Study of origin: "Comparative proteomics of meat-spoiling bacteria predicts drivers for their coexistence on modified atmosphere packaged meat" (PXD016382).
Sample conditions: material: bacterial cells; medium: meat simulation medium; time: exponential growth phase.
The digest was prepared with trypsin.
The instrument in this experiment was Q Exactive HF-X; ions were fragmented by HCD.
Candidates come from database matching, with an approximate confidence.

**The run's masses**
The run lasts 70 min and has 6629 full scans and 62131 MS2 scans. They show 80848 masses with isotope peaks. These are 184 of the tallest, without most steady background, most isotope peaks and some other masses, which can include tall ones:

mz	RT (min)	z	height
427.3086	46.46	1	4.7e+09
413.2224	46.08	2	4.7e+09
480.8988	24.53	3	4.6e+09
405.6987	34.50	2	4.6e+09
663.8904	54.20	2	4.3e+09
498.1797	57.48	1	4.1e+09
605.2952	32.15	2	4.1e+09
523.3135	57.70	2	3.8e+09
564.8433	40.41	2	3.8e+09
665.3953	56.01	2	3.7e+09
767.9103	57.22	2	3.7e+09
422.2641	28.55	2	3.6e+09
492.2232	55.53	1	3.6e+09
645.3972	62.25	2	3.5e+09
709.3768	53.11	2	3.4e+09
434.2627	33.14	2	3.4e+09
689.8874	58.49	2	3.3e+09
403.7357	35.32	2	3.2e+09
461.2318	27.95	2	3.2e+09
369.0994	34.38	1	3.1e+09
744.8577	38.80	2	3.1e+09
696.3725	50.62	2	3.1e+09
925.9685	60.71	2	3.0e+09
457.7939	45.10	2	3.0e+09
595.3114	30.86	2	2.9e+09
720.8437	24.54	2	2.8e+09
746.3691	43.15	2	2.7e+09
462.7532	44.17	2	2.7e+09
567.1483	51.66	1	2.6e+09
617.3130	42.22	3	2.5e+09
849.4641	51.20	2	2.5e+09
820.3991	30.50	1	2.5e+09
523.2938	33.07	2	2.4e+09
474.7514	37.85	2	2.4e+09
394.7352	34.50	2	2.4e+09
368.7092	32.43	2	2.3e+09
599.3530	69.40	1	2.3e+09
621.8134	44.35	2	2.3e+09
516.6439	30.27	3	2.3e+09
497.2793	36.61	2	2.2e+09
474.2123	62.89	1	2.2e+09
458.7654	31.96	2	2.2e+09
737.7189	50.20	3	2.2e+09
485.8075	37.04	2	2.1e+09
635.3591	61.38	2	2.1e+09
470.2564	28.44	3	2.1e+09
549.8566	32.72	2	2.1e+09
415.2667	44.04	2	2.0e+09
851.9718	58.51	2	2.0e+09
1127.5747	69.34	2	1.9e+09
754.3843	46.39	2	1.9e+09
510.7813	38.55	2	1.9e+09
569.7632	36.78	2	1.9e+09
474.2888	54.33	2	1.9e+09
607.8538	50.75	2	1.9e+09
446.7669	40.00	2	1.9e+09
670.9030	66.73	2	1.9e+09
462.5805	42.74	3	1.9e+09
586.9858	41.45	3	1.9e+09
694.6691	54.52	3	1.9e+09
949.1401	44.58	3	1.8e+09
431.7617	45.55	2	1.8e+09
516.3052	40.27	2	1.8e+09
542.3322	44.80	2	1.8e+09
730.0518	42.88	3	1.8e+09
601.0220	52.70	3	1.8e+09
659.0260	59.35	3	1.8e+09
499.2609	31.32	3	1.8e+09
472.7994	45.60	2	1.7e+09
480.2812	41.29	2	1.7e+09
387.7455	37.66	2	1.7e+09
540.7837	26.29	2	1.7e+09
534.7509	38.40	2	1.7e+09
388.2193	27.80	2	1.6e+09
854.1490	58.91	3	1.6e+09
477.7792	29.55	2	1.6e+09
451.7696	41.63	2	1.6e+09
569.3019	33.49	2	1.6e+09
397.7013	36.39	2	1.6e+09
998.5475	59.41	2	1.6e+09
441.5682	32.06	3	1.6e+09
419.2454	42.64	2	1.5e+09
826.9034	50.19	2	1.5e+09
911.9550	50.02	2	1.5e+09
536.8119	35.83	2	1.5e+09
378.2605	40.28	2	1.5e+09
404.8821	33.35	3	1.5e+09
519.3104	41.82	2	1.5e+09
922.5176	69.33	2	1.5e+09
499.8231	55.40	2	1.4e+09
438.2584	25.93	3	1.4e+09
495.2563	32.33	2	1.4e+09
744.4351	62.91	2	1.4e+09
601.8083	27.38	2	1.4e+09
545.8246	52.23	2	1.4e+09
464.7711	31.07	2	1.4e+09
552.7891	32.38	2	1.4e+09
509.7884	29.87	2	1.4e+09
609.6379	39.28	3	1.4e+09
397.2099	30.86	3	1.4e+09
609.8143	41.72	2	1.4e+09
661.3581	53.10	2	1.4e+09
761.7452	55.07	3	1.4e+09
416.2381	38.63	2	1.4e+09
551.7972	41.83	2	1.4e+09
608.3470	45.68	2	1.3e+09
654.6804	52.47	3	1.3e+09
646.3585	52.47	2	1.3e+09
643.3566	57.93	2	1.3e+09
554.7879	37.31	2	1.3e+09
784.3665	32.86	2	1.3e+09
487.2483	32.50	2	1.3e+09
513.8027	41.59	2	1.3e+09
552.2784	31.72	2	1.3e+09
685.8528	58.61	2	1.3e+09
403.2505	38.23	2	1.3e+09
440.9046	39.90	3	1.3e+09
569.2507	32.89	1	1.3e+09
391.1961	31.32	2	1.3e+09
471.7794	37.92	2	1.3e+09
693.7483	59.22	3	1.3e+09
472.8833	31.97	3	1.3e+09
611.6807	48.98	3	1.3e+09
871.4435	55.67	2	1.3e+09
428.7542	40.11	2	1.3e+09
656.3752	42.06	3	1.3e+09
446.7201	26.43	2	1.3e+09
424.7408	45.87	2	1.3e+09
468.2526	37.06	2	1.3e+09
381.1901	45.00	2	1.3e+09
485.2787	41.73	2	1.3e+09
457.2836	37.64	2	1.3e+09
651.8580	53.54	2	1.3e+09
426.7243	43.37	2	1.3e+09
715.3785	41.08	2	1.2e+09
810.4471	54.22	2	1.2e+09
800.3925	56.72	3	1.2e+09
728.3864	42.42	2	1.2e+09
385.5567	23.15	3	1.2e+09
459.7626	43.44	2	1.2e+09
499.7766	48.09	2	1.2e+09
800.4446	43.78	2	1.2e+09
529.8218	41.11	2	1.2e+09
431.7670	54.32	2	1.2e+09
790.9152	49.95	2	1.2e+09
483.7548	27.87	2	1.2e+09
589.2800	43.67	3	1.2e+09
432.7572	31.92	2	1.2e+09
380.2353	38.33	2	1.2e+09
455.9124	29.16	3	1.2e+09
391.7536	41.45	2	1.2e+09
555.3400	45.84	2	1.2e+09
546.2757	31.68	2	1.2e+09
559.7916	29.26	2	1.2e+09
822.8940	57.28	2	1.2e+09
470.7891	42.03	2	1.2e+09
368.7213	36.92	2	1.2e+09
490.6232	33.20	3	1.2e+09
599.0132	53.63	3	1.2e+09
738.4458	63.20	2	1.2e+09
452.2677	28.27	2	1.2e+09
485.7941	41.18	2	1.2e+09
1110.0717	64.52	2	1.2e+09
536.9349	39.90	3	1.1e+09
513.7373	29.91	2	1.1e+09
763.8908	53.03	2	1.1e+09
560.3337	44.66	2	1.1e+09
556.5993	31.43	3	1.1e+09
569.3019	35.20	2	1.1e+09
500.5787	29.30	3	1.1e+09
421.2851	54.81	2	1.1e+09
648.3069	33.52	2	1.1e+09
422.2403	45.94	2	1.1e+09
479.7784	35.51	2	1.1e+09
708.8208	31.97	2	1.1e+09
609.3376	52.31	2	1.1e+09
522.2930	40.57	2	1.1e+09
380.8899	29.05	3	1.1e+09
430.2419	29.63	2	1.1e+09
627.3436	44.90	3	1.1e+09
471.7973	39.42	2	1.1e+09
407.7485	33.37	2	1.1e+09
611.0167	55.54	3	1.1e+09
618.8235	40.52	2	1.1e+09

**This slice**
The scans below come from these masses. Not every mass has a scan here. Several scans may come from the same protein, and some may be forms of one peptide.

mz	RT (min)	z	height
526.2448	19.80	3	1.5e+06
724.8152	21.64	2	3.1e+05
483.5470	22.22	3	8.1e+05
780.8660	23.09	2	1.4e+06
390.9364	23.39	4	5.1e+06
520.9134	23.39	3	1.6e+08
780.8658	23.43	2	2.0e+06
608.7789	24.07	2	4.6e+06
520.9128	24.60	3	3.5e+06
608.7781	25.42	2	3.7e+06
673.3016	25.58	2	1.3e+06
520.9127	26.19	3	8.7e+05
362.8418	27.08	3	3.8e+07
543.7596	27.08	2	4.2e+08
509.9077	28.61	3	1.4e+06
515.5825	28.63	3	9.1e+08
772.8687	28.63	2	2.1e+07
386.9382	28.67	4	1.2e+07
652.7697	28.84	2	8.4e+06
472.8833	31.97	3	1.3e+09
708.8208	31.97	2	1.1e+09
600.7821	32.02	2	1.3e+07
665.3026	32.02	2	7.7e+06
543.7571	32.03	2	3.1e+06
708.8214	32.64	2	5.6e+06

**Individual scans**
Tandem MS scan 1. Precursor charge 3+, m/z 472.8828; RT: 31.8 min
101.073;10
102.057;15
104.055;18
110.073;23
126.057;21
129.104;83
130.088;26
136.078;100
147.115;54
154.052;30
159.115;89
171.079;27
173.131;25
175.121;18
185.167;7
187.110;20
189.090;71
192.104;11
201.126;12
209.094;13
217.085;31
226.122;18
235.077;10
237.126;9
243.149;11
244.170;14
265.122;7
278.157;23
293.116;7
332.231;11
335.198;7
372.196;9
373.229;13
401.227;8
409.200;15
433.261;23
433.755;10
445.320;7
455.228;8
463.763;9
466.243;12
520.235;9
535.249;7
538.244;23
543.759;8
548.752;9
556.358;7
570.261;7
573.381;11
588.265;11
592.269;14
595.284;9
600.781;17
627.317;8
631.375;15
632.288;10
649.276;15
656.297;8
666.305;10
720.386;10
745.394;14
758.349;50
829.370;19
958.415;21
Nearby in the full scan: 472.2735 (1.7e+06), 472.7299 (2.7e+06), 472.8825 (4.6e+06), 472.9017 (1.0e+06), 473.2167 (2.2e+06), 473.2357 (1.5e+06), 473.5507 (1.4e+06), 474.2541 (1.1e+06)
Plausible peptides:
* SENKEYQEMMK | 99%
Source protein: Extracellular electron transfer flavoprotein PplA (pplA, A0AAW9K6Z1)
Marked peaks: Y immonium at 136.078, y1-H2O at 129.104, a2 at 189.090, y1 at 147.115, b2 at 217.085, y1-NH3 at 130.088, y4 at 538.244, y2 at 278.157, y7 at 958.415, y6 at 829.370, M immonium at 104.055, y9^2 at 600.781, y5-NH3 at 649.276, E immonium at 102.057, y3 at 409.200, y9-NH3^2 at 592.269, internal NK at 243.149, b5 at 588.265, Q immonium at 101.073, y5 at 666.305, y4-H2O at 520.235, internal ENK at 372.196, y8^2 at 543.759, y10-H2O^2 at 656.297, internal EY at 293.116, internal EY-CO at 265.122, b5-H2O at 570.261, y8-NH3^2 at 535.249
Looks chimeric with: SVYEMTSK (2+, m/z 472.73): b2 at 187.110, y3 at 335.198, y4 at 466.243, y5 at 595.284, y6 at 758.349

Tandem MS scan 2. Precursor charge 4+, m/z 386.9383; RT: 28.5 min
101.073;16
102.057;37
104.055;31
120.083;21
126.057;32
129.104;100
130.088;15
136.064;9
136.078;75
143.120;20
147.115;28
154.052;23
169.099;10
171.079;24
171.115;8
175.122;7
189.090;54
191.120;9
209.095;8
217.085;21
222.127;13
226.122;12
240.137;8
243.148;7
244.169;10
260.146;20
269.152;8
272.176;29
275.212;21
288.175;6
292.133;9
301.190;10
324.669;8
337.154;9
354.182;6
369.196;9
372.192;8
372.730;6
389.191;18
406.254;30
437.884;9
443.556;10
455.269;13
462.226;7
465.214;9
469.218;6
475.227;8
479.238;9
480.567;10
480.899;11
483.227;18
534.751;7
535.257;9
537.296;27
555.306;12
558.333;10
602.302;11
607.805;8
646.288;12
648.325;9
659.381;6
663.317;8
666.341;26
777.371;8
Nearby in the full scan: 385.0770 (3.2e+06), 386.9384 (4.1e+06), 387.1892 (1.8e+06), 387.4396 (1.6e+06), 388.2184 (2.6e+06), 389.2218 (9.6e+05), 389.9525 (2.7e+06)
Compared with scan 1, the neutral mass is about 128.10 Da heavier. The peaks in common include scan 1's b2 and y1. Shifted by that mass, divided by the ion's charge: scan 1's y2 to 406.254 (y3 here), y3 to 537.296 (y4 here), y4 to 666.341 (y5 here), y8^2 to 607.805 (y9^2 here).
Plausible peptides:
* SENKEYQEMMKK | 99%
Source protein: Extracellular electron transfer flavoprotein PplA (pplA, A0AAW9K6Z1)
Marked peaks: y1-H2O at 129.104, Y immonium at 136.078, a2 at 189.090, E immonium at 102.057, M immonium at 104.055, y3 at 406.254, y1 at 147.115, y4 at 537.296, y5 at 666.341, b2 at 217.085, y2 at 275.212, y6-NH3^2 at 389.191, Q immonium at 101.073, y1-NH3 at 130.088, y10^3 at 443.556, y5-H2O at 648.325, y7^2 at 479.238, internal NKEY at 535.257, internal ENK at 372.192, y4^2 at 269.152, y9^2 at 607.805, y5-H2O^2 at 324.669, y6-NH3 at 777.371, y8-H2O^2 at 534.751, internal ENK-H2O at 354.182

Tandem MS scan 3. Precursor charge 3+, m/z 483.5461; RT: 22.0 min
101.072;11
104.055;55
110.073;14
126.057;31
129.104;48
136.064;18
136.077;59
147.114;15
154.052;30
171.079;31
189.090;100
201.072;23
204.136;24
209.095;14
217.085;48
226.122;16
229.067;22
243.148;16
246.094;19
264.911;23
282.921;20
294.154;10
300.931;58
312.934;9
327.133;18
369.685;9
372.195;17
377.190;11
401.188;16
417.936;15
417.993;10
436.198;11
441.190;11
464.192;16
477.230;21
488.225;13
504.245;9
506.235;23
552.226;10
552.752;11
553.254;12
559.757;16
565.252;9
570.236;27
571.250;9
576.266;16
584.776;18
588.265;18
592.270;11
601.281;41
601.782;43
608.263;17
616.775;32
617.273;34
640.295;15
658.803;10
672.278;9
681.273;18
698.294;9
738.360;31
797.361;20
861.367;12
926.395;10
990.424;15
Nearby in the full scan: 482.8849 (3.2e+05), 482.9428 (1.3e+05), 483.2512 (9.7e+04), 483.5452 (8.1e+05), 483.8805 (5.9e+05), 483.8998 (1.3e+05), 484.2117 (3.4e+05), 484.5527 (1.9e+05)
Compared with scan 1, the neutral mass is about 31.99 Da heavier. Shared peaks include scan 1's b2, b5 and y1. Shifted by that mass, divided by the ion's charge: that scan's y3 to 441.190, y4 to 570.236, y5 to 698.294, y8^2 to 559.757, y9^2 to 616.775.
Plausible peptides:
* SENKEYQEM[Oxidation]M[Oxidation]K | 99%
Source protein: Extracellular electron transfer flavoprotein PplA (pplA, A0AAW9K6Z1)
Marked peaks: a2 at 189.090, Y immonium at 136.077, M immonium at 104.055, y1-H2O at 129.104, b2 at 217.085, y9^2 isotope at 617.273, y9^2 at 616.775, y4 at 570.236, y4-CH4SO at 506.235, y6-CH4SO at 797.361, y5-NH3 at 681.273, b5 at 588.265, y9-CH4SO^2 at 584.776, internal ENK at 372.195, y9-NH3^2 at 608.263, y8^2 at 559.757, y1 at 147.114, b8-H2O at 990.424, b7-H2O at 861.367, y3 at 441.190, Q immonium at 101.072, y3-CH4SO at 377.190, y2 at 294.154, y4-H2O at 552.226, y5 at 698.294, y10-H2O^2 at 672.278, b5-NH3 at 571.250

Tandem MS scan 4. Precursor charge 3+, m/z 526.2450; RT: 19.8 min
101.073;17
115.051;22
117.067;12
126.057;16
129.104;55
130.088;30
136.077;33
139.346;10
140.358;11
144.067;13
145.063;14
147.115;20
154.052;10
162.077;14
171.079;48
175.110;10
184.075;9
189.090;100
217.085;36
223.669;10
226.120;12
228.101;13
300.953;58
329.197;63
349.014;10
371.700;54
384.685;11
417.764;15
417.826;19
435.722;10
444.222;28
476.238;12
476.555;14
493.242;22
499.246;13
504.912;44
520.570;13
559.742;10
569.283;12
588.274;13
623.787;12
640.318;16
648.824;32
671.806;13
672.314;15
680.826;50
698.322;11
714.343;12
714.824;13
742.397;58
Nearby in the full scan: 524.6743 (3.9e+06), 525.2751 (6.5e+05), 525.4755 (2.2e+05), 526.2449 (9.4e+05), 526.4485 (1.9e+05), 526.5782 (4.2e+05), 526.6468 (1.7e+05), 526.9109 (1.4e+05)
Relative to scan 2, this peptide measures about 31.99 Da heavier. Shared peaks include scan 2's b2 and y1. Moved by the same mass, divided by the ion's charge: that scan's y4 to 569.283, y5 to 698.322, y9^2 to 623.787.
Plausible peptides:
* SENKEYQEM[Oxidation]M[Oxidation]KK | 99%
Source protein: Extracellular electron transfer flavoprotein PplA (pplA, A0AAW9K6Z1)
Marked peaks: a2 at 189.090, y1-H2O at 129.104, y10^2 at 680.826, precursor-CH4SO^3 at 504.912, b2 at 217.085, Y immonium at 136.077, y10-CH4SO^2 at 648.824, y1-NH3 at 130.088, y1 at 147.115, Q immonium at 101.073, y10-NH3^2 at 672.314, y10-H2O^2 at 671.806, b5 at 588.274, precursor-NH3^3 at 520.570, y9^2 at 623.787, y4 at 569.283, y5 at 698.322, y8^2 at 559.742

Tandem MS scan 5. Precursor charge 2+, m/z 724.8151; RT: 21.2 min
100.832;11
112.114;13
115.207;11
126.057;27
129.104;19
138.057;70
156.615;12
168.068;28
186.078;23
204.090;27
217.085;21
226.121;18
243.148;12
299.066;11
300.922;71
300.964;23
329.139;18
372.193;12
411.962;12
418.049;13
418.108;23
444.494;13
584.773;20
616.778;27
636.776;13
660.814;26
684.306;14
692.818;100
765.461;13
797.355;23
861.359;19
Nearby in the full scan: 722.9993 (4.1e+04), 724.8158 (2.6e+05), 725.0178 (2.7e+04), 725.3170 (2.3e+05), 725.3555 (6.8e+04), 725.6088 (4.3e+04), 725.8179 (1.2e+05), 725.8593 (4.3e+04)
Against scan 1, the neutral mass is about 31.99 Da heavier. The peaks in common include scan 1's b2. Moved by the same mass, divided by the ion's charge: scan 1's y6 to 861.359, y9^2 to 616.778.
Plausible peptides:
* SENKEYQEM[Oxidation]M[Oxidation]K | 60%
Source protein: Extracellular electron transfer flavoprotein PplA (pplA, A0AAW9K6Z1), if the peptide is right
Marked peaks: y9^2 at 616.778, y6-CH4SO at 797.355, b2 at 217.085, y9-CH4SO^2 at 584.773, y6 at 861.359, y1-H2O at 129.104

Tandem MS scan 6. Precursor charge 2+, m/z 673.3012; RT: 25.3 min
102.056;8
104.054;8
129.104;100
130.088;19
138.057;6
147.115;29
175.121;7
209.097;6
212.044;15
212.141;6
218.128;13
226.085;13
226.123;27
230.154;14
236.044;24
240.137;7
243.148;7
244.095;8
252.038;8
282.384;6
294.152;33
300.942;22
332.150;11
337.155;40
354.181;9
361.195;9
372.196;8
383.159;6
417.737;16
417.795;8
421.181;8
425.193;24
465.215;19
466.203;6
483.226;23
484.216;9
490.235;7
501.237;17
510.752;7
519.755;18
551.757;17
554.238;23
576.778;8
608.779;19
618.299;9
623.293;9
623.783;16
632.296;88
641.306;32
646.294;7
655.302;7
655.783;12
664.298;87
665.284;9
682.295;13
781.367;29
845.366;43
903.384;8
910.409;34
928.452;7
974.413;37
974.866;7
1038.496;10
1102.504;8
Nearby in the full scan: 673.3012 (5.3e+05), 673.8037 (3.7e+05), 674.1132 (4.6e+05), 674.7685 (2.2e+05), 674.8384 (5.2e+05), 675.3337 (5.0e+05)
Plausible peptides:
* ENKEYQEMM[Oxidation]K | 95%
Source protein: Extracellular electron transfer flavoprotein PplA (pplA, A0AAW9K6Z1)
Marked peaks: y1-H2O at 129.104, b5 at 664.298, y6 at 845.366, y7 at 974.413, y7-CH4SO at 910.409, y2 at 294.152, y6-CH4SO at 781.367, y1 at 147.115, y3 at 425.193, y4 at 554.238, b4-H2O at 483.226, y9^2 at 608.779, y1-NH3 at 130.088, y8-CH4SO^2 at 519.755, y8^2 at 551.757, b4 at 501.237, y2-CH4SO at 230.154, y5 at 682.295, b2-H2O at 226.085, y3-CH4SO at 361.195, b4-NH3 at 484.216, y5-CH4SO at 618.299, b3-H2O at 354.181, b7-H2O at 903.384, y9-CH4SO^2 at 576.778, y8 at 1102.504, a1 at 102.056, b2 at 244.095, M immonium at 104.054, b3 at 372.196, b5-H2O at 646.294

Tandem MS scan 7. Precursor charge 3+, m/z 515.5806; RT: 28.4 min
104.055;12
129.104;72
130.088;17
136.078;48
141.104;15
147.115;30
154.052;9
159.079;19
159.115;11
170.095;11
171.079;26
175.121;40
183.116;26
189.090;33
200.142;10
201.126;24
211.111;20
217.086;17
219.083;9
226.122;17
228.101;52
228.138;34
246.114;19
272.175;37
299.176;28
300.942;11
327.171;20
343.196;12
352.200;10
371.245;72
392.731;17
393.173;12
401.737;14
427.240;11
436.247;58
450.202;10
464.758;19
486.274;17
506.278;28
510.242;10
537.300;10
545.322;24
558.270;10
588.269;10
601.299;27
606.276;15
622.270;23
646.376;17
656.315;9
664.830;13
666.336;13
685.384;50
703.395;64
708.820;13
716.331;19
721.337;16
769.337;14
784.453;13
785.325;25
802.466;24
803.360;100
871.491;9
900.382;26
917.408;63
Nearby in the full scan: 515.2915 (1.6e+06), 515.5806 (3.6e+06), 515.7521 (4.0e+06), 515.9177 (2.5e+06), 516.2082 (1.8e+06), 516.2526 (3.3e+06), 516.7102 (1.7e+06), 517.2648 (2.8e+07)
The same neutral mass as scan 2, in a different charge state and at about the same time. Shared peaks include that scan's b2, y1, y4 and y5.
Plausible peptides:
* SENKEYQEMMKK | 90%
Source protein: Extracellular electron transfer flavoprotein PplA (pplA, A0AAW9K6Z1)
Marked peaks: y1-H2O at 129.104, Y immonium at 136.078, a2 at 189.090, y1 at 147.115, y1-NH3 at 130.088, b2 at 217.086, y5 at 666.336, y10^2 at 664.830, M immonium at 104.055, y4 at 537.300, b5 at 588.269, y10-NH3^2 at 656.315
Looks chimeric with: INSDDDPVR (2+, m/z 515.75): y1 at 175.121, b2 at 228.138, y3 at 371.245, y4 at 486.274, y5 at 601.299, y6 at 716.331, y7 at 803.360, y8 at 917.408

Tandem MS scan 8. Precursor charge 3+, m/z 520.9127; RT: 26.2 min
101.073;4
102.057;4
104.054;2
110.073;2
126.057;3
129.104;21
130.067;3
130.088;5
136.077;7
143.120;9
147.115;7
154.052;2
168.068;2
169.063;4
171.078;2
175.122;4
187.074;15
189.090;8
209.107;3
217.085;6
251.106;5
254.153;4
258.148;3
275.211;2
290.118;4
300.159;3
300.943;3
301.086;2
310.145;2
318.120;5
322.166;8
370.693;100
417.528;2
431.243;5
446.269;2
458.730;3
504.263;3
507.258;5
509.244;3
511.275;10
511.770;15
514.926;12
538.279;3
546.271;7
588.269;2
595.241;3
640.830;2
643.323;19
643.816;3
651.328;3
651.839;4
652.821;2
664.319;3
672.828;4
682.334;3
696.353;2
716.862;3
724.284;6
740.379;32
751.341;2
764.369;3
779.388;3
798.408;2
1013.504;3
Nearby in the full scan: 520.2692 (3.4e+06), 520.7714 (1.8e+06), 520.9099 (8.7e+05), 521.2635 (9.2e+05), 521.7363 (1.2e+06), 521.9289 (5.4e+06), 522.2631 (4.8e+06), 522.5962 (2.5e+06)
Plausible peptides:
* SENKEYQEM[Oxidation]MKK | 50%
* SENKEYQEMM[Oxidation]KK | 40%
Source protein: Extracellular electron transfer flavoprotein PplA (pplA, A0AAW9K6Z1)
Marked peaks under the best match: y1-H2O at 129.104, a2 at 189.090, Y immonium at 136.077, y1 at 147.115, b2 at 217.085, y1-NH3 at 130.088, E immonium at 102.057, Q immonium at 101.073, y10^2 at 672.828, y5-H2O at 664.319, y5 at 682.334, M immonium at 104.054, b6 at 751.341, b5 at 588.269, y2 at 275.211, y10-CH4SO^2 at 640.830

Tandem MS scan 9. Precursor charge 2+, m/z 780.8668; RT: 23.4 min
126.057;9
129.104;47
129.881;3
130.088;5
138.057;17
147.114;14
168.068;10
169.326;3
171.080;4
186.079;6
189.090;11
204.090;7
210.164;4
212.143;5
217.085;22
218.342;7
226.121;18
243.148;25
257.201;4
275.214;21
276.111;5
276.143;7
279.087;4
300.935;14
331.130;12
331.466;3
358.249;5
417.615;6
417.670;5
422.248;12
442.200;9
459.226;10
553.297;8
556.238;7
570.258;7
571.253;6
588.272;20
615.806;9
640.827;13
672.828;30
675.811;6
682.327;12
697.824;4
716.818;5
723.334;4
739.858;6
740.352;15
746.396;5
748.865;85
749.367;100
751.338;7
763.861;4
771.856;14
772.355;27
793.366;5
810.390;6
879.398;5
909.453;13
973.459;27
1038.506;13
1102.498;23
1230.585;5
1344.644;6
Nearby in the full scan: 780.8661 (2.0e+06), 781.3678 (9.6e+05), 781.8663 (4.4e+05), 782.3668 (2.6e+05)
Compared with scan 4, the neutral mass is about 15.99 Da lighter. Shared peaks include scan 4's b2, b5 and y1. Shifted by that mass, divided by the ion's charge: scan 4's y4 to 553.297, y5 to 682.327, y10^2 to 672.828.
Plausible peptides:
* SENKEYQEMM[Oxidation]KK | 90%
* SENKEYQEM[Oxidation]MKK | 10%
Source protein: Extracellular electron transfer flavoprotein PplA (pplA, A0AAW9K6Z1)
Marked peaks under the best match: precursor-CH4SO^2 isotope at 749.367, precursor-CH4SO^2 at 748.865, y1-H2O at 129.104, y10^2 at 672.828, precursor-NH3^2 at 772.355, y7 at 973.459, y8 at 1102.498, b2 at 217.085, y2 at 275.214, b5 at 588.272, precursor-H2O^2 at 771.856, y1 at 147.114, y10-CH4SO^2 at 640.827, y8-CH4SO at 1038.506, y3 at 422.248, y5 at 682.327, b3 at 331.130, a2 at 189.090, b4 at 459.226, y9^2 at 615.806, b4-NH3 at 442.200, y4 at 553.297, b6 at 751.338, b5-H2O at 570.258, b5-NH3 at 571.253, y10 at 1344.644, y6 at 810.390, y9 at 1230.585, y6-NH3 at 793.366, y3-CH4SO at 358.249, y6-CH4SO at 746.396, b7 at 879.398, y1-NH3 at 130.088, y2-H2O at 257.201

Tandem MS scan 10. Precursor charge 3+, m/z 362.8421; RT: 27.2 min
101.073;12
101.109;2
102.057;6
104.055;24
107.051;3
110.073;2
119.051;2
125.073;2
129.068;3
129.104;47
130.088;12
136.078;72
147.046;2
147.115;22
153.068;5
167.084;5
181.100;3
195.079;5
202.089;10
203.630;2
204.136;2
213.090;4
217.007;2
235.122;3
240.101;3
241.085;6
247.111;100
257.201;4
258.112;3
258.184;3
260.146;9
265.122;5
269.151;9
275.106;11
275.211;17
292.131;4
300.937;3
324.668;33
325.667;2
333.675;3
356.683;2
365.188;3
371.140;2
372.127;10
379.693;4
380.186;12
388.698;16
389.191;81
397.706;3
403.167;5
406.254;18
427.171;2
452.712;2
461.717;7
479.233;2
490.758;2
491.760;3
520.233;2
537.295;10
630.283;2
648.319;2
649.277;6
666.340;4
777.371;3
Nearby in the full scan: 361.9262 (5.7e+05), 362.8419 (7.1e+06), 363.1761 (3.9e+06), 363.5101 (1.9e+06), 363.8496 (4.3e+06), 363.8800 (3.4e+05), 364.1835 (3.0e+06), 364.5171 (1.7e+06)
Against scan 7, this peptide measures about 458.22 Da lighter. The peaks in common include that scan's y1, y4 and y5.
Plausible peptides:
* EYQEMMKK | 99%
Source protein: Extracellular electron transfer flavoprotein PplA (pplA, A0AAW9K6Z1)
Marked peaks: y6-NH3^2 at 389.191, Y immonium at 136.078, y1-H2O at 129.104, y5-H2O^2 at 324.668, M immonium at 104.055, y1 at 147.115, y3 at 406.254, y2 at 275.211, y6-H2O^2 at 388.698, y1-NH3 at 130.088, Q immonium at 101.073, b2-H2O at 275.106, y4 at 537.295, internal MK at 260.146, y4^2 at 269.151, a1 at 102.057, a2 at 265.122, b3-H2O at 403.167, internal YQ at 292.131, y2-H2O at 257.201, y5 at 666.340, y6-NH3 at 777.371, y2-NH3 at 258.184, y5^2 at 333.675, y6^2 at 397.706, internal QE-H2O at 240.101, internal QE at 258.112, y7^2 at 479.233, internal EMMK at 520.233, y3^2 at 203.630, K immonium at 101.109

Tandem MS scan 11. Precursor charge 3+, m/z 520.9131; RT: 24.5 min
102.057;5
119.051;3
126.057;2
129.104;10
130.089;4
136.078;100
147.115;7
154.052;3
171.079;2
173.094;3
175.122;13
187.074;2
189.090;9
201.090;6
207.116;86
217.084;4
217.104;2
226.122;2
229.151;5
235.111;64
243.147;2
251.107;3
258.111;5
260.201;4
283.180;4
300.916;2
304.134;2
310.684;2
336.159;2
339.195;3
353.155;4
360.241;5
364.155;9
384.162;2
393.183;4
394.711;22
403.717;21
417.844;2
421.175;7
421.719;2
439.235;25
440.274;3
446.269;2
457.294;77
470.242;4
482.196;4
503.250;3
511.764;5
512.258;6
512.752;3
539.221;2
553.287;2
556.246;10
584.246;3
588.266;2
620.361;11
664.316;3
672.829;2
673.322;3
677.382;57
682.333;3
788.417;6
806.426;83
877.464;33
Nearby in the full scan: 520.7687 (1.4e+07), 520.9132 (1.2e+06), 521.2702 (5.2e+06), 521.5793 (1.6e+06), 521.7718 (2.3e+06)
Plausible peptides:
* SENKEYQEM[Oxidation]MKK | 45%
* SENKEYQEMM[Oxidation]KK | 40%
Source protein: Extracellular electron transfer flavoprotein PplA (pplA, A0AAW9K6Z1)
Marked peaks under the best match: Y immonium at 136.078, y1-H2O at 129.104, a2 at 189.090, y1 at 147.115, E immonium at 102.057, b2 at 217.084, y1-NH3 at 130.089, y5-H2O at 664.316, y5 at 682.333, b5 at 588.266, y10^2 at 672.829, y4 at 553.287
Looks chimeric with: YAEGYPGKR (2+, m/z 520.77): y1 at 175.122, b2 at 235.111, y3 at 360.241, b3 at 364.155, b4 at 421.175, y4 at 457.294, y5 at 620.361, y6 at 677.382, y7 at 806.426, y8 at 877.464

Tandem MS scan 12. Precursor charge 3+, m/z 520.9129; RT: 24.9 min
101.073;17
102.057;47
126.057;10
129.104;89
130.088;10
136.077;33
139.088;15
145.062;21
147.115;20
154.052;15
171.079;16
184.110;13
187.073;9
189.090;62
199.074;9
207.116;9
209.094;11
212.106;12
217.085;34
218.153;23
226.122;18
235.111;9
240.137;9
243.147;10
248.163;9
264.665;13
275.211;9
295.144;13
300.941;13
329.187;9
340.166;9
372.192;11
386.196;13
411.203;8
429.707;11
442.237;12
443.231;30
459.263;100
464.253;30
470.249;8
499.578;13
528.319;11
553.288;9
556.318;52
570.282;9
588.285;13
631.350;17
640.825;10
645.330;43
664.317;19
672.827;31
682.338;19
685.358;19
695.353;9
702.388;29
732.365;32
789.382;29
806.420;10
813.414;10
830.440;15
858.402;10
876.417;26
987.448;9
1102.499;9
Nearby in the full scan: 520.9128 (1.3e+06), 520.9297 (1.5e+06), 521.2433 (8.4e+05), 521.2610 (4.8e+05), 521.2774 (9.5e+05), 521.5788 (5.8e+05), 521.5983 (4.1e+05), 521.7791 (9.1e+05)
The same neutral mass as scan 9, in a different charge state. The peaks in common include scan 9's b2, y1, y2, y4, y5, y8 and y10^2.
Plausible peptides:
* SENKEYQEMM[Oxidation]KK | 55%
* SENKEYQEM[Oxidation]MKK | 40%
Source protein: Extracellular electron transfer flavoprotein PplA (pplA, A0AAW9K6Z1)
Marked peaks under the best match: y1-H2O at 129.104, a2 at 189.090, E immonium at 102.057, b2 at 217.085, Y immonium at 136.077, y10^2 at 672.827, y1 at 147.115, y5 at 682.338, Q immonium at 101.073, precursor-CH4SO^3 at 499.578, internal ENK at 372.192, y10-CH4SO^2 at 640.825, y1-NH3 at 130.088, b2-H2O at 199.074, y4 at 553.288, y8 at 1102.499, y2 at 275.211

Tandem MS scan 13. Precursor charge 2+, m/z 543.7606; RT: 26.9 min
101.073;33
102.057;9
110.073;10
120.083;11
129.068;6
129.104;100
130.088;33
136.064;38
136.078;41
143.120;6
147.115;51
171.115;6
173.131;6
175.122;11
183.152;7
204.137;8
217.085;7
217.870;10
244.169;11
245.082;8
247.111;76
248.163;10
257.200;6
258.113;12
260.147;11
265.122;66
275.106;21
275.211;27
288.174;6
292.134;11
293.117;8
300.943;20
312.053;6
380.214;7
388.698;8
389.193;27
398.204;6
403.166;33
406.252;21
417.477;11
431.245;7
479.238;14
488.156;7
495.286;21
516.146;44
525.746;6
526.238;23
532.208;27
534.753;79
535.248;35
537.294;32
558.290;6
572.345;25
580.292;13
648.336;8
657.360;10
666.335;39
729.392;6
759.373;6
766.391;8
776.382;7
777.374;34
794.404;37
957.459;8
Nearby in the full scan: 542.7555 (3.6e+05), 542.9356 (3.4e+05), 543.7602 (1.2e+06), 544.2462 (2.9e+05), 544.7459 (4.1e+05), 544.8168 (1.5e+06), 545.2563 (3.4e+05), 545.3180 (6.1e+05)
Same neutral mass as scan 10, in a different charge state and at about the same time. The peaks in common include that scan's y1, y2, y3, y4, y5 and y7^2.
Plausible peptides:
* EYQEMMKK | 99%
Source protein: Extracellular electron transfer flavoprotein PplA (pplA, A0AAW9K6Z1)
Marked peaks: y1-H2O at 129.104, precursor-H2O^2 at 534.753, a2 at 265.122, y1 at 147.115, Y immonium at 136.078, y5 at 666.335, y6 at 794.404, precursor-NH3^2 at 535.248, y6-NH3 at 777.374, y1-NH3 at 130.088, b3-H2O at 403.166, Q immonium at 101.073, y4 at 537.294, y2 at 275.211, y6-NH3^2 at 389.193, b4-H2O at 532.208, y3 at 406.252, b2-H2O at 275.106, y7^2 at 479.238, internal QE at 258.113, internal MK at 260.147, internal YQ at 292.134, a1 at 102.057, y6-H2O^2 at 388.698, y7 at 957.459, b2 at 293.117, y5-H2O at 648.336, y6-H2O at 776.382, y2-H2O at 257.200

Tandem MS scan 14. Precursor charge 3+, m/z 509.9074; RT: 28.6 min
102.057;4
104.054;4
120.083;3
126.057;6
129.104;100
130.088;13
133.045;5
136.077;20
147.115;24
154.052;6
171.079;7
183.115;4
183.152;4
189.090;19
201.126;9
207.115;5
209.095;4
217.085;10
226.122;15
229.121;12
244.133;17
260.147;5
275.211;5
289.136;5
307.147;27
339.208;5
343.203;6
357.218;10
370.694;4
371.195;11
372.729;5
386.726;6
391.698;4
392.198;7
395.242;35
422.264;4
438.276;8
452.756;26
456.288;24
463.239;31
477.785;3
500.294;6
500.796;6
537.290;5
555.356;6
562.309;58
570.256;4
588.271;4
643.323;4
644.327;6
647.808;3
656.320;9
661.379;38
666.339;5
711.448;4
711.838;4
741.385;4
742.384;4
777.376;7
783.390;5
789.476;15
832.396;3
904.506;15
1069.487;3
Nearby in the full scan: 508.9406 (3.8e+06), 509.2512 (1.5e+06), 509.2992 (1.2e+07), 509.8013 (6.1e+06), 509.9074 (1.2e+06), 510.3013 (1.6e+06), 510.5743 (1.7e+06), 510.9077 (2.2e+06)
Relative to scan 7, this peptide measures about 17.02 Da lighter. The peaks in common include that scan's b2, b5, y1, y4 and y5. Shifted by that mass, divided by the ion's charge: scan 7's y10^2 to 656.320.
Plausible peptides:
* SENKEYQ[Ammonia-loss]EMMKK | 75%
Source protein: Extracellular electron transfer flavoprotein PplA (pplA, A0AAW9K6Z1), if the peptide is right
Marked peaks: y1-H2O at 129.104, y1 at 147.115, Y immonium at 136.077, a2 at 189.090, y1-NH3 at 130.088, b2 at 217.085, y10^2 at 656.320, y6 at 777.376, y5 at 666.339, y4 at 537.290, y2 at 275.211, E immonium at 102.057, M immonium at 104.054, b5 at 588.271, b5-H2O at 570.256, y11-H2O^2 at 711.838, y10-NH3^2 at 647.808, y8 at 1069.487

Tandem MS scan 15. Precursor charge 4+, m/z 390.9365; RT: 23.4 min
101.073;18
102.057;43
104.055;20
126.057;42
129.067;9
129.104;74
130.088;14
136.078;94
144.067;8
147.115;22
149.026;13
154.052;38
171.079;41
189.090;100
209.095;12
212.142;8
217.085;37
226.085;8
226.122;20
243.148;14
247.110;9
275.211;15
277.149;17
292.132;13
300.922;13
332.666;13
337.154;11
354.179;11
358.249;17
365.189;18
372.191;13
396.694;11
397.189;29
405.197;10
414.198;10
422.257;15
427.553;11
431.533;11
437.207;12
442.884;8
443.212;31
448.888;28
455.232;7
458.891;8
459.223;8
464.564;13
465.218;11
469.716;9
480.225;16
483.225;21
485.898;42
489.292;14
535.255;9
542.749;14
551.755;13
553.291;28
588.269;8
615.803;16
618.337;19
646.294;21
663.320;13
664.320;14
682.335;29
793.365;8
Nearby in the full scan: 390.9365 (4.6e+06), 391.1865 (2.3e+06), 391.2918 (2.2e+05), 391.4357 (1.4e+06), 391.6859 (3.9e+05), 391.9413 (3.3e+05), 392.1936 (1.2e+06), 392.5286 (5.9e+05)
The same neutral mass as scan 9, at another charge and at about the same time. The peaks in common include scan 9's b2, b4, b5, y1, y2, y4, y5 and y9^2.
Plausible peptides:
* SENKEYQEMM[Oxidation]KK | 70%
* SENKEYQEM[Oxidation]MKK | 30%
Source protein: Extracellular electron transfer flavoprotein PplA (pplA, A0AAW9K6Z1)
Marked peaks under the best match: a2 at 189.090, Y immonium at 136.078, y1-H2O at 129.104, E immonium at 102.057, b2 at 217.085, y5 at 682.335, y6-NH3^2 at 397.189, y10^3 at 448.888, y4 at 553.291, y1 at 147.115, M immonium at 104.055, y5-CH4SO at 618.337, Q immonium at 101.073, y3-CH4SO at 358.249, y4^2 at 277.149, y9^2 at 615.803, y2 at 275.211, y5-H2O at 664.320, y4-CH4SO at 489.292, y8-H2O^2 at 542.749, y1-NH3 at 130.088, internal NK at 243.148, y8^2 at 551.755, internal YQ at 292.132, y5-H2O^2 at 332.666, internal ENK at 372.191, y6-H2O^2 at 396.694, internal ENK-H2O at 354.179, internal NKEY at 535.255, y6-NH3 at 793.365, b4 at 459.223, b5 at 588.269

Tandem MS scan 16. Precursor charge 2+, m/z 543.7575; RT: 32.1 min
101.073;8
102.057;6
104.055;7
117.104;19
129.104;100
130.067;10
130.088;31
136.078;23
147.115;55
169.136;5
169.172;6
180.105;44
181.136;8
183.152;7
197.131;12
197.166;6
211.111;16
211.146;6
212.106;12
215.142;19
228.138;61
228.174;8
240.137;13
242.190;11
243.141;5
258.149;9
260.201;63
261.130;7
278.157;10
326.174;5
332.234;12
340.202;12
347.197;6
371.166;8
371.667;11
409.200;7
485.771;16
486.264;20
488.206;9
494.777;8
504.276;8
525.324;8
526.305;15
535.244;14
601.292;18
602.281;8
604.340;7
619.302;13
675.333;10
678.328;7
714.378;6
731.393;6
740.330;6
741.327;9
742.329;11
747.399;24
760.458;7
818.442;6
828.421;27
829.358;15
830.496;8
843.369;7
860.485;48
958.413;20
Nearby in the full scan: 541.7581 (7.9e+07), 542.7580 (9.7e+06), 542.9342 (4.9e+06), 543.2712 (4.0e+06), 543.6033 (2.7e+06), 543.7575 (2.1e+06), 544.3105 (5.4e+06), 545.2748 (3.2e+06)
Compared with scan 1, this peptide measures about 330.13 Da lighter. Shared peaks include that scan's y1, y2, y3 and y7.
Plausible peptides:
* KEYQEMMK | 99%
Source protein: Extracellular electron transfer flavoprotein PplA (pplA, A0AAW9K6Z1)
Marked peaks: y1-H2O at 129.104, y1 at 147.115, y1-NH3 at 130.088, Y immonium at 136.078, y7 at 958.413, precursor-NH3^2 at 535.244, b2-H2O at 240.137, y2 at 278.157, b2 at 258.149, Q immonium at 101.073, M immonium at 104.055, y2-NH3 at 261.130, y3 at 409.200, E immonium at 102.057

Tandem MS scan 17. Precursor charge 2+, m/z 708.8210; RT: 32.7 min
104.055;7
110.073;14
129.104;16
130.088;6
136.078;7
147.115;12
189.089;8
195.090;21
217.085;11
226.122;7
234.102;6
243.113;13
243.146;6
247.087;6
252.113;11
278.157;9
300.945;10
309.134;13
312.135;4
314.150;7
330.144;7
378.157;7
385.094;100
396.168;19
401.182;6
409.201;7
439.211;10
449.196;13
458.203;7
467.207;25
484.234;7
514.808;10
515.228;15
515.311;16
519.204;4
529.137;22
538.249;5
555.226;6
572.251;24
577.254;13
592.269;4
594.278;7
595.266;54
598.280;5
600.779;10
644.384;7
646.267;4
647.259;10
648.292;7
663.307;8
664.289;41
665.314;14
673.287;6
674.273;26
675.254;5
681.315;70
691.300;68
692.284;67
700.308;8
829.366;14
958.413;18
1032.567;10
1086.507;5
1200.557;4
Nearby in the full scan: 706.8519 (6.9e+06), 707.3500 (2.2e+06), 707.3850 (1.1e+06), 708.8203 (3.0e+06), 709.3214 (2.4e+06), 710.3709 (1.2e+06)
Same neutral mass as scan 1, in a different charge state. The peaks in common include that scan's b2, y1, y2, y3, y4, y6, y7 and y9^2.
Plausible peptides:
* SENKEYQEMMK | 90%
Source protein: Extracellular electron transfer flavoprotein PplA (pplA, A0AAW9K6Z1)
Marked peaks: y7 at 958.413, y1-H2O at 129.104, y6 at 829.366, y1 at 147.115, b2 at 217.085, y9^2 at 600.779, y2 at 278.157, precursor-NH3^2 at 700.308, a2 at 189.089, y5-H2O at 648.292, y3 at 409.201, M immonium at 104.055, Y immonium at 136.078, y1-NH3 at 130.088, y8 at 1086.507, y4 at 538.249, y9 at 1200.557, y9-NH3^2 at 592.269

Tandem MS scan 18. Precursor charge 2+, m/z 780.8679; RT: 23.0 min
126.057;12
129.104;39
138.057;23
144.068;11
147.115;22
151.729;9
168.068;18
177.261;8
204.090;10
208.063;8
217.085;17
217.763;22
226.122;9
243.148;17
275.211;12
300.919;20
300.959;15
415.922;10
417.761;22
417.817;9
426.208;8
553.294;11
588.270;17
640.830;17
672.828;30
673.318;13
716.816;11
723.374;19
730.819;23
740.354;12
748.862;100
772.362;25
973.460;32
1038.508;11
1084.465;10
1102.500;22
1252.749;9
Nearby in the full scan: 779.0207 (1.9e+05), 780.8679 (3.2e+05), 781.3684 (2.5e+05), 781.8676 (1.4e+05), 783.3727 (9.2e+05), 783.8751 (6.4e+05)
Same precursor as scan 9 and at about the same time. A modification may sit on another residue here, which would move the fragments between the two sites. Recurring here: scan 9's b2, b5, y1, y2, y4, y7, y8 and y10^2.
Plausible peptides:
* SENKEYQEM[Oxidation]MKK | 55%
* SENKEYQEMM[Oxidation]KK | 45%
Source protein: Extracellular electron transfer flavoprotein PplA (pplA, A0AAW9K6Z1)
Marked peaks under the best match: precursor-CH4SO^2 at 748.862, y1-H2O at 129.104, y7 at 973.460, y10^2 at 672.828, y1 at 147.115, y8 at 1102.500, b5 at 588.270, y10-CH4SO^2 at 640.830, b2 at 217.085, y2 at 275.211, y4 at 553.294, y8-CH4SO at 1038.508

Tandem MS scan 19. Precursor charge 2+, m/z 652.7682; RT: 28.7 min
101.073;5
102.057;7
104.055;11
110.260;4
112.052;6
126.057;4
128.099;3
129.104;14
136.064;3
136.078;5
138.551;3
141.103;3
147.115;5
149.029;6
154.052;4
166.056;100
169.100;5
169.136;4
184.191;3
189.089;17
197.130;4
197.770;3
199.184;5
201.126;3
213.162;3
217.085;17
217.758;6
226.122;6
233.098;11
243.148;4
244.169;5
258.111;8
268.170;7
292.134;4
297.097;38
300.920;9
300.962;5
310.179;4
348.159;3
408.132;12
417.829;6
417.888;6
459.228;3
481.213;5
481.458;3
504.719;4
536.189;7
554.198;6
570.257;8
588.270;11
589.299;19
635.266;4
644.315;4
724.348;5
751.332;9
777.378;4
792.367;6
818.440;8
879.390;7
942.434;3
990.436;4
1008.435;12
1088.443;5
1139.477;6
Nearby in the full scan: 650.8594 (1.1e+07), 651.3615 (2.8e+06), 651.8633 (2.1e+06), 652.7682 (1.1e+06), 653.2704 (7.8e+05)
Against scan 3, the neutral mass is about 144.09 Da lighter. Shared peaks include that scan's b2 and b5. Moved by the same mass: scan 3's y3 to 297.097 (y2 here), y5 to 554.198 (y4 here).
Plausible peptides:
* SENKEYQEMM[Oxidation] | 99%
Source protein: Extracellular electron transfer flavoprotein PplA (pplA, A0AAW9K6Z1)
Marked peaks: y1 at 166.056, y2 at 297.097, b2 at 217.085, a2 at 189.089, b8 at 1008.435, y3-H2O at 408.132, b5 at 588.270, y2-CH4SO at 233.098, M immonium at 104.055, b6 at 751.332, b5-H2O at 570.257, internal QE at 258.111, E immonium at 102.057, b7 at 879.390, y4-H2O at 536.189, b9 at 1139.477, y4 at 554.198, Y immonium at 136.078, y8 at 1088.443, Q immonium at 101.073, b8-H2O at 990.436, internal YQ at 292.134, b8^2 at 504.719, internal NK at 243.148, b4 at 459.228

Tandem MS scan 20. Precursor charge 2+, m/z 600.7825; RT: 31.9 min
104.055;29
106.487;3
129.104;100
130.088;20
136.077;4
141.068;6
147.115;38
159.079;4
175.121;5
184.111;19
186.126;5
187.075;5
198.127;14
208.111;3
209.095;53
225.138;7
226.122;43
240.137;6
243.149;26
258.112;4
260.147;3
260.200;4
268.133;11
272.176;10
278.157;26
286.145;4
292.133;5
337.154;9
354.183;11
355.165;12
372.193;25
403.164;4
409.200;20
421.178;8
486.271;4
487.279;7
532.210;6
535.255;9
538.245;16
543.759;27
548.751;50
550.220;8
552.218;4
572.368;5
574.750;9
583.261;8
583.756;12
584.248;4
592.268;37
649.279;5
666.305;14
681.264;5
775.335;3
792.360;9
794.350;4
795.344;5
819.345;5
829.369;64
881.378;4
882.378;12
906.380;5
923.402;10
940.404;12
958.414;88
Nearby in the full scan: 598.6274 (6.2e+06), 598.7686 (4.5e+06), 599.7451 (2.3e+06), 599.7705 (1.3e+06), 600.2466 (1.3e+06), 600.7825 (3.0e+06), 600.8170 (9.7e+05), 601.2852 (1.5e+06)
Compared with scan 16, this peptide measures about 114.05 Da heavier. The two peak together, so the shorter may have broken off the longer in the ion source. Recurring here: that scan's y1, y2, y3 and y7. Moved by the same mass: that scan's b2 to 372.193 (b3 here).
Plausible peptides:
* NKEYQEMMK | 99%
Source protein: Extracellular electron transfer flavoprotein PplA (pplA, A0AAW9K6Z1)
Marked peaks: y1-H2O at 129.104, y7 at 958.414, y6 at 829.369, b2-NH3 at 226.122, y1 at 147.115, precursor-NH3^2 at 592.268, M immonium at 104.055, y8^2 at 543.759, y2 at 278.157, b2 at 243.149, b3 at 372.193, y3 at 409.200, y1-NH3 at 130.088, y4 at 538.245, y5 at 666.305, y7-H2O at 940.404, b3-NH3 at 355.165, b3-H2O at 354.183, b4^2 at 268.133, b7 at 923.402, b4 at 535.255, b6 at 792.360, internal EYQ at 421.178, internal EYQE at 550.220, b2-H2O at 225.138, internal YQ at 292.133, y5-NH3 at 649.279, b7-NH3 at 906.380, internal YQEM at 552.218, Y immonium at 136.077, internal QE at 258.112, internal EYQ-H2O at 403.164, y2-H2O at 260.147, b6-NH3 at 775.335

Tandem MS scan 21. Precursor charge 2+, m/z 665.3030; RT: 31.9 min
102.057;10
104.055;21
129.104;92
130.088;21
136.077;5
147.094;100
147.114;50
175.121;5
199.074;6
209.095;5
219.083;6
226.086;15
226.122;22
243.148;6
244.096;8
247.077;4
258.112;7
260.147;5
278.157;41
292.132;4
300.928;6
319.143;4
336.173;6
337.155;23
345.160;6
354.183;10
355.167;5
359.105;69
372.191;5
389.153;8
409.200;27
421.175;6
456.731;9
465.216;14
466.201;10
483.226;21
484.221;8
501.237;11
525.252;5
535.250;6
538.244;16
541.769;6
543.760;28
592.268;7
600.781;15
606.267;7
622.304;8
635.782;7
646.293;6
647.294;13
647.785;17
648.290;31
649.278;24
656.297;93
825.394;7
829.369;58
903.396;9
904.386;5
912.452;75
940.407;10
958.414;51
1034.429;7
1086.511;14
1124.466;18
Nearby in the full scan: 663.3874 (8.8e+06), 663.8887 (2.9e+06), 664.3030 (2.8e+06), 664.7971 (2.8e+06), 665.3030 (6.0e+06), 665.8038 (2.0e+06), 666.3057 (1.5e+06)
Compared with scan 6, the neutral mass is about 16.00 Da lighter. The peaks in common include scan 6's b2, b3, b4 and y1. Shifted by that mass: that scan's y2 to 278.157, y3 to 409.200, y4 to 538.244, y6 to 829.369, y7 to 958.414.
Plausible peptides:
* ENKEYQEMMK | 99%
Source protein: Extracellular electron transfer flavoprotein PplA (pplA, A0AAW9K6Z1)
Marked peaks: precursor-H2O^2 at 656.297, y1-H2O at 129.104, y6 at 829.369, y7 at 958.414, y1 at 147.114, y2 at 278.157, y5-H2O at 648.290, y8^2 at 543.760, y3 at 409.200, y5-NH3 at 649.278, M immonium at 104.055, b4-H2O at 483.226, y1-NH3 at 130.088, y4 at 538.244, y9^2 at 600.781, b2-H2O at 226.086, y8 at 1086.511, b4 at 501.237, b3-H2O at 354.183, a1 at 102.057, y7-H2O at 940.407, b7-H2O at 903.396, internal QEM at 389.153, b2 at 244.096, y9-NH3^2 at 592.268, b8-H2O at 1034.429, internal QE at 258.112, b5-H2O at 646.293, y8-NH3^2 at 535.250, internal EYQ at 421.175, internal NK at 243.148, b7-NH3 at 904.386, y2-H2O at 260.147, Y immonium at 136.077, b3 at 372.191, b3-NH3 at 355.167, internal YQ at 292.132

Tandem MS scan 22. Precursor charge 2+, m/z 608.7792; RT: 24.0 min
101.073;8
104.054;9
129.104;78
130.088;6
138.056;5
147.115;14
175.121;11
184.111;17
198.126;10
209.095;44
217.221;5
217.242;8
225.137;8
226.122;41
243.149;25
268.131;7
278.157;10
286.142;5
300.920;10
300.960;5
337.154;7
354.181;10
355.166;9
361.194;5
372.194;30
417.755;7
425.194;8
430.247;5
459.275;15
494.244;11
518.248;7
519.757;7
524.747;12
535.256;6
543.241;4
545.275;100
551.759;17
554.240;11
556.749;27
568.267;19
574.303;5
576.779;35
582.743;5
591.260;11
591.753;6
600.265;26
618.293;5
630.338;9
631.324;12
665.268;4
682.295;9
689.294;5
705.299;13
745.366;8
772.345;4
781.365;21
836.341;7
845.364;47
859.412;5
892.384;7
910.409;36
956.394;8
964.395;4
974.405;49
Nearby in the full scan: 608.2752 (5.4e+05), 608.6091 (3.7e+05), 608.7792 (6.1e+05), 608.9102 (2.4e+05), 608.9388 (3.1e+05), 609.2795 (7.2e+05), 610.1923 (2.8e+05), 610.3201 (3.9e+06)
Against scan 20, this peptide measures about 15.99 Da heavier. The peaks in common include that scan's b2, b3, b4, b4^2, y1 and y2. Moved by the same mass: that scan's y3 to 425.194, y4 to 554.240, y5 to 682.295, y6 to 845.364, y7 to 974.405.
Plausible peptides:
* NKEYQEM[Oxidation]MK | 95%
* NKEYQEMM[Oxidation]K | 5%
Source protein: Extracellular electron transfer flavoprotein PplA (pplA, A0AAW9K6Z1)
Marked peaks under the best match: y1-H2O at 129.104, y7 at 974.405, y6 at 845.364, b2-NH3 at 226.122, y7-CH4SO at 910.409, precursor-CH4SO^2 at 576.779, b3 at 372.194, precursor-NH3^2 at 600.265, b2 at 243.149, y6-CH4SO at 781.365, y8^2 at 551.759, y1 at 147.115, y4 at 554.240, y2 at 278.157, b3-H2O at 354.181, M immonium at 104.054, y5 at 682.295, b3-NH3 at 355.166, Q immonium at 101.073, y3 at 425.194, b2-H2O at 225.137, y7-H2O at 956.394, y8-CH4SO^2 at 519.757, b4^2 at 268.131, y1-NH3 at 130.088, b4 at 535.256, y3-CH4SO at 361.194, y8-NH3^2 at 543.241, y5-NH3 at 665.268

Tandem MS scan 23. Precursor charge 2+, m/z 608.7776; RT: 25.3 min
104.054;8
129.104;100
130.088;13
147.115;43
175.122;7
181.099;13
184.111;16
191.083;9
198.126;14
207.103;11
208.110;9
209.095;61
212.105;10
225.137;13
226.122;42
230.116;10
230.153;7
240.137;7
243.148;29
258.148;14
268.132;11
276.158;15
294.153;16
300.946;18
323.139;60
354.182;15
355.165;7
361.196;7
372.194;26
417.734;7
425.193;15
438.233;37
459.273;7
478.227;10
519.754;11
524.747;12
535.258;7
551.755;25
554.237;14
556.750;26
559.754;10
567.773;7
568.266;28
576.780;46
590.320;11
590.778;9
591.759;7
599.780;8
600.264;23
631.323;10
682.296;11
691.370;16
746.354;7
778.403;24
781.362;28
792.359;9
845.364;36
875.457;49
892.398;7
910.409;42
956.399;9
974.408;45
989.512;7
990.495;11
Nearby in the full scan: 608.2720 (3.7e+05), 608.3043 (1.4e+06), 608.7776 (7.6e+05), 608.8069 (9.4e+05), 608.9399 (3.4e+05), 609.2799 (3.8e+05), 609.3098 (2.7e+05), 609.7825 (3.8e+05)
The same precursor as scan 22. A modification may sit on another residue here, which would move the fragments between the two sites. Recurring here: scan 22's b4^2, y1, y3, y4, y5, y6, y7 and y8^2.
Plausible peptides:
* NKEYQEMM[Oxidation]K | 90%
* NKEYQEM[Oxidation]MK | 5%
Source protein: Extracellular electron transfer flavoprotein PplA (pplA, A0AAW9K6Z1)
Marked peaks under the best match: y1-H2O at 129.104, precursor-CH4SO^2 at 576.780, y7 at 974.408, y1 at 147.115, b2-NH3 at 226.122, y7-CH4SO at 910.409, y6 at 845.364, b2 at 243.148, y6-CH4SO at 781.362, b3 at 372.194, y8^2 at 551.755, precursor-NH3^2 at 600.264, y2 at 294.153, b3-H2O at 354.182, y3 at 425.193, y4 at 554.237, y1-NH3 at 130.088, b2-H2O at 225.137, y5 at 682.296, b4^2 at 268.132, y8-CH4SO^2 at 519.754, b6 at 792.359, y7-H2O at 956.399, M immonium at 104.054, y2-CH4SO at 230.153, b3-NH3 at 355.165, b4 at 535.258, y3-CH4SO at 361.196

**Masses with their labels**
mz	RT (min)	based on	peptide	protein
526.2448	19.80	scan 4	SENKEYQEM[Oxidation]M[Oxidation]KK	pplA
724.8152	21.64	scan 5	SENKEYQEM[Oxidation]M[Oxidation]K (uncertain)	pplA, if the peptide is right
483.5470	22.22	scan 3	SENKEYQEM[Oxidation]M[Oxidation]K	pplA
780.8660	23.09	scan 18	SENKEYQEM[Oxidation]MKK (site uncertain)	pplA
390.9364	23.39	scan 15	SENKEYQEMM[Oxidation]KK (site uncertain)	pplA
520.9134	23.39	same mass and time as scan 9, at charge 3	SENKEYQEMM[Oxidation]KK (site uncertain)	pplA
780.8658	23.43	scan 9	SENKEYQEMM[Oxidation]KK (site uncertain)	pplA
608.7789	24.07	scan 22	NKEYQEM[Oxidation]MK (site uncertain)	pplA
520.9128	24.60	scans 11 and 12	SENKEYQEMM[Oxidation]KK (site uncertain)	pplA
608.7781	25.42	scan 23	NKEYQEMM[Oxidation]K (site uncertain)	pplA
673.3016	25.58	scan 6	ENKEYQEMM[Oxidation]K	pplA
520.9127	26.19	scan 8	SENKEYQEM[Oxidation]MKK (site uncertain)	pplA
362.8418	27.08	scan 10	EYQEMMKK	pplA
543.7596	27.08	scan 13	EYQEMMKK	pplA
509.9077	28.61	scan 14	SENKEYQ[Ammonia-loss]EMMKK (uncertain)	pplA, if the peptide is right
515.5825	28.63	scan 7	SENKEYQEMMKK	pplA
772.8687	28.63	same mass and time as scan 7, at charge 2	SENKEYQEMMKK	pplA
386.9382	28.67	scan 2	SENKEYQEMMKK	pplA
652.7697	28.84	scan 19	SENKEYQEMM[Oxidation]	pplA
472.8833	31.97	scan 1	SENKEYQEMMK	pplA
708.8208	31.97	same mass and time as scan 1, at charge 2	SENKEYQEMMK	pplA
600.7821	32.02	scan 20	NKEYQEMMK	pplA
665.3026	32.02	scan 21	ENKEYQEMMK	pplA
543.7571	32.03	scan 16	KEYQEMMK	pplA
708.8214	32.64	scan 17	SENKEYQEMMK	pplA

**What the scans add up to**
- Scans 1, 2, 3, 4, 6, 7, 8, 9, 10, 11, 12, 13, 15, 16, 17, 18, 19, 20, 21, 22 and 23: 7 peptides of Extracellular electron transfer flavoprotein PplA (pplA, A0AAW9K6Z1). These scans cover residues 232-243 of its 312 residues. Scans 5 and 14 may belong here too.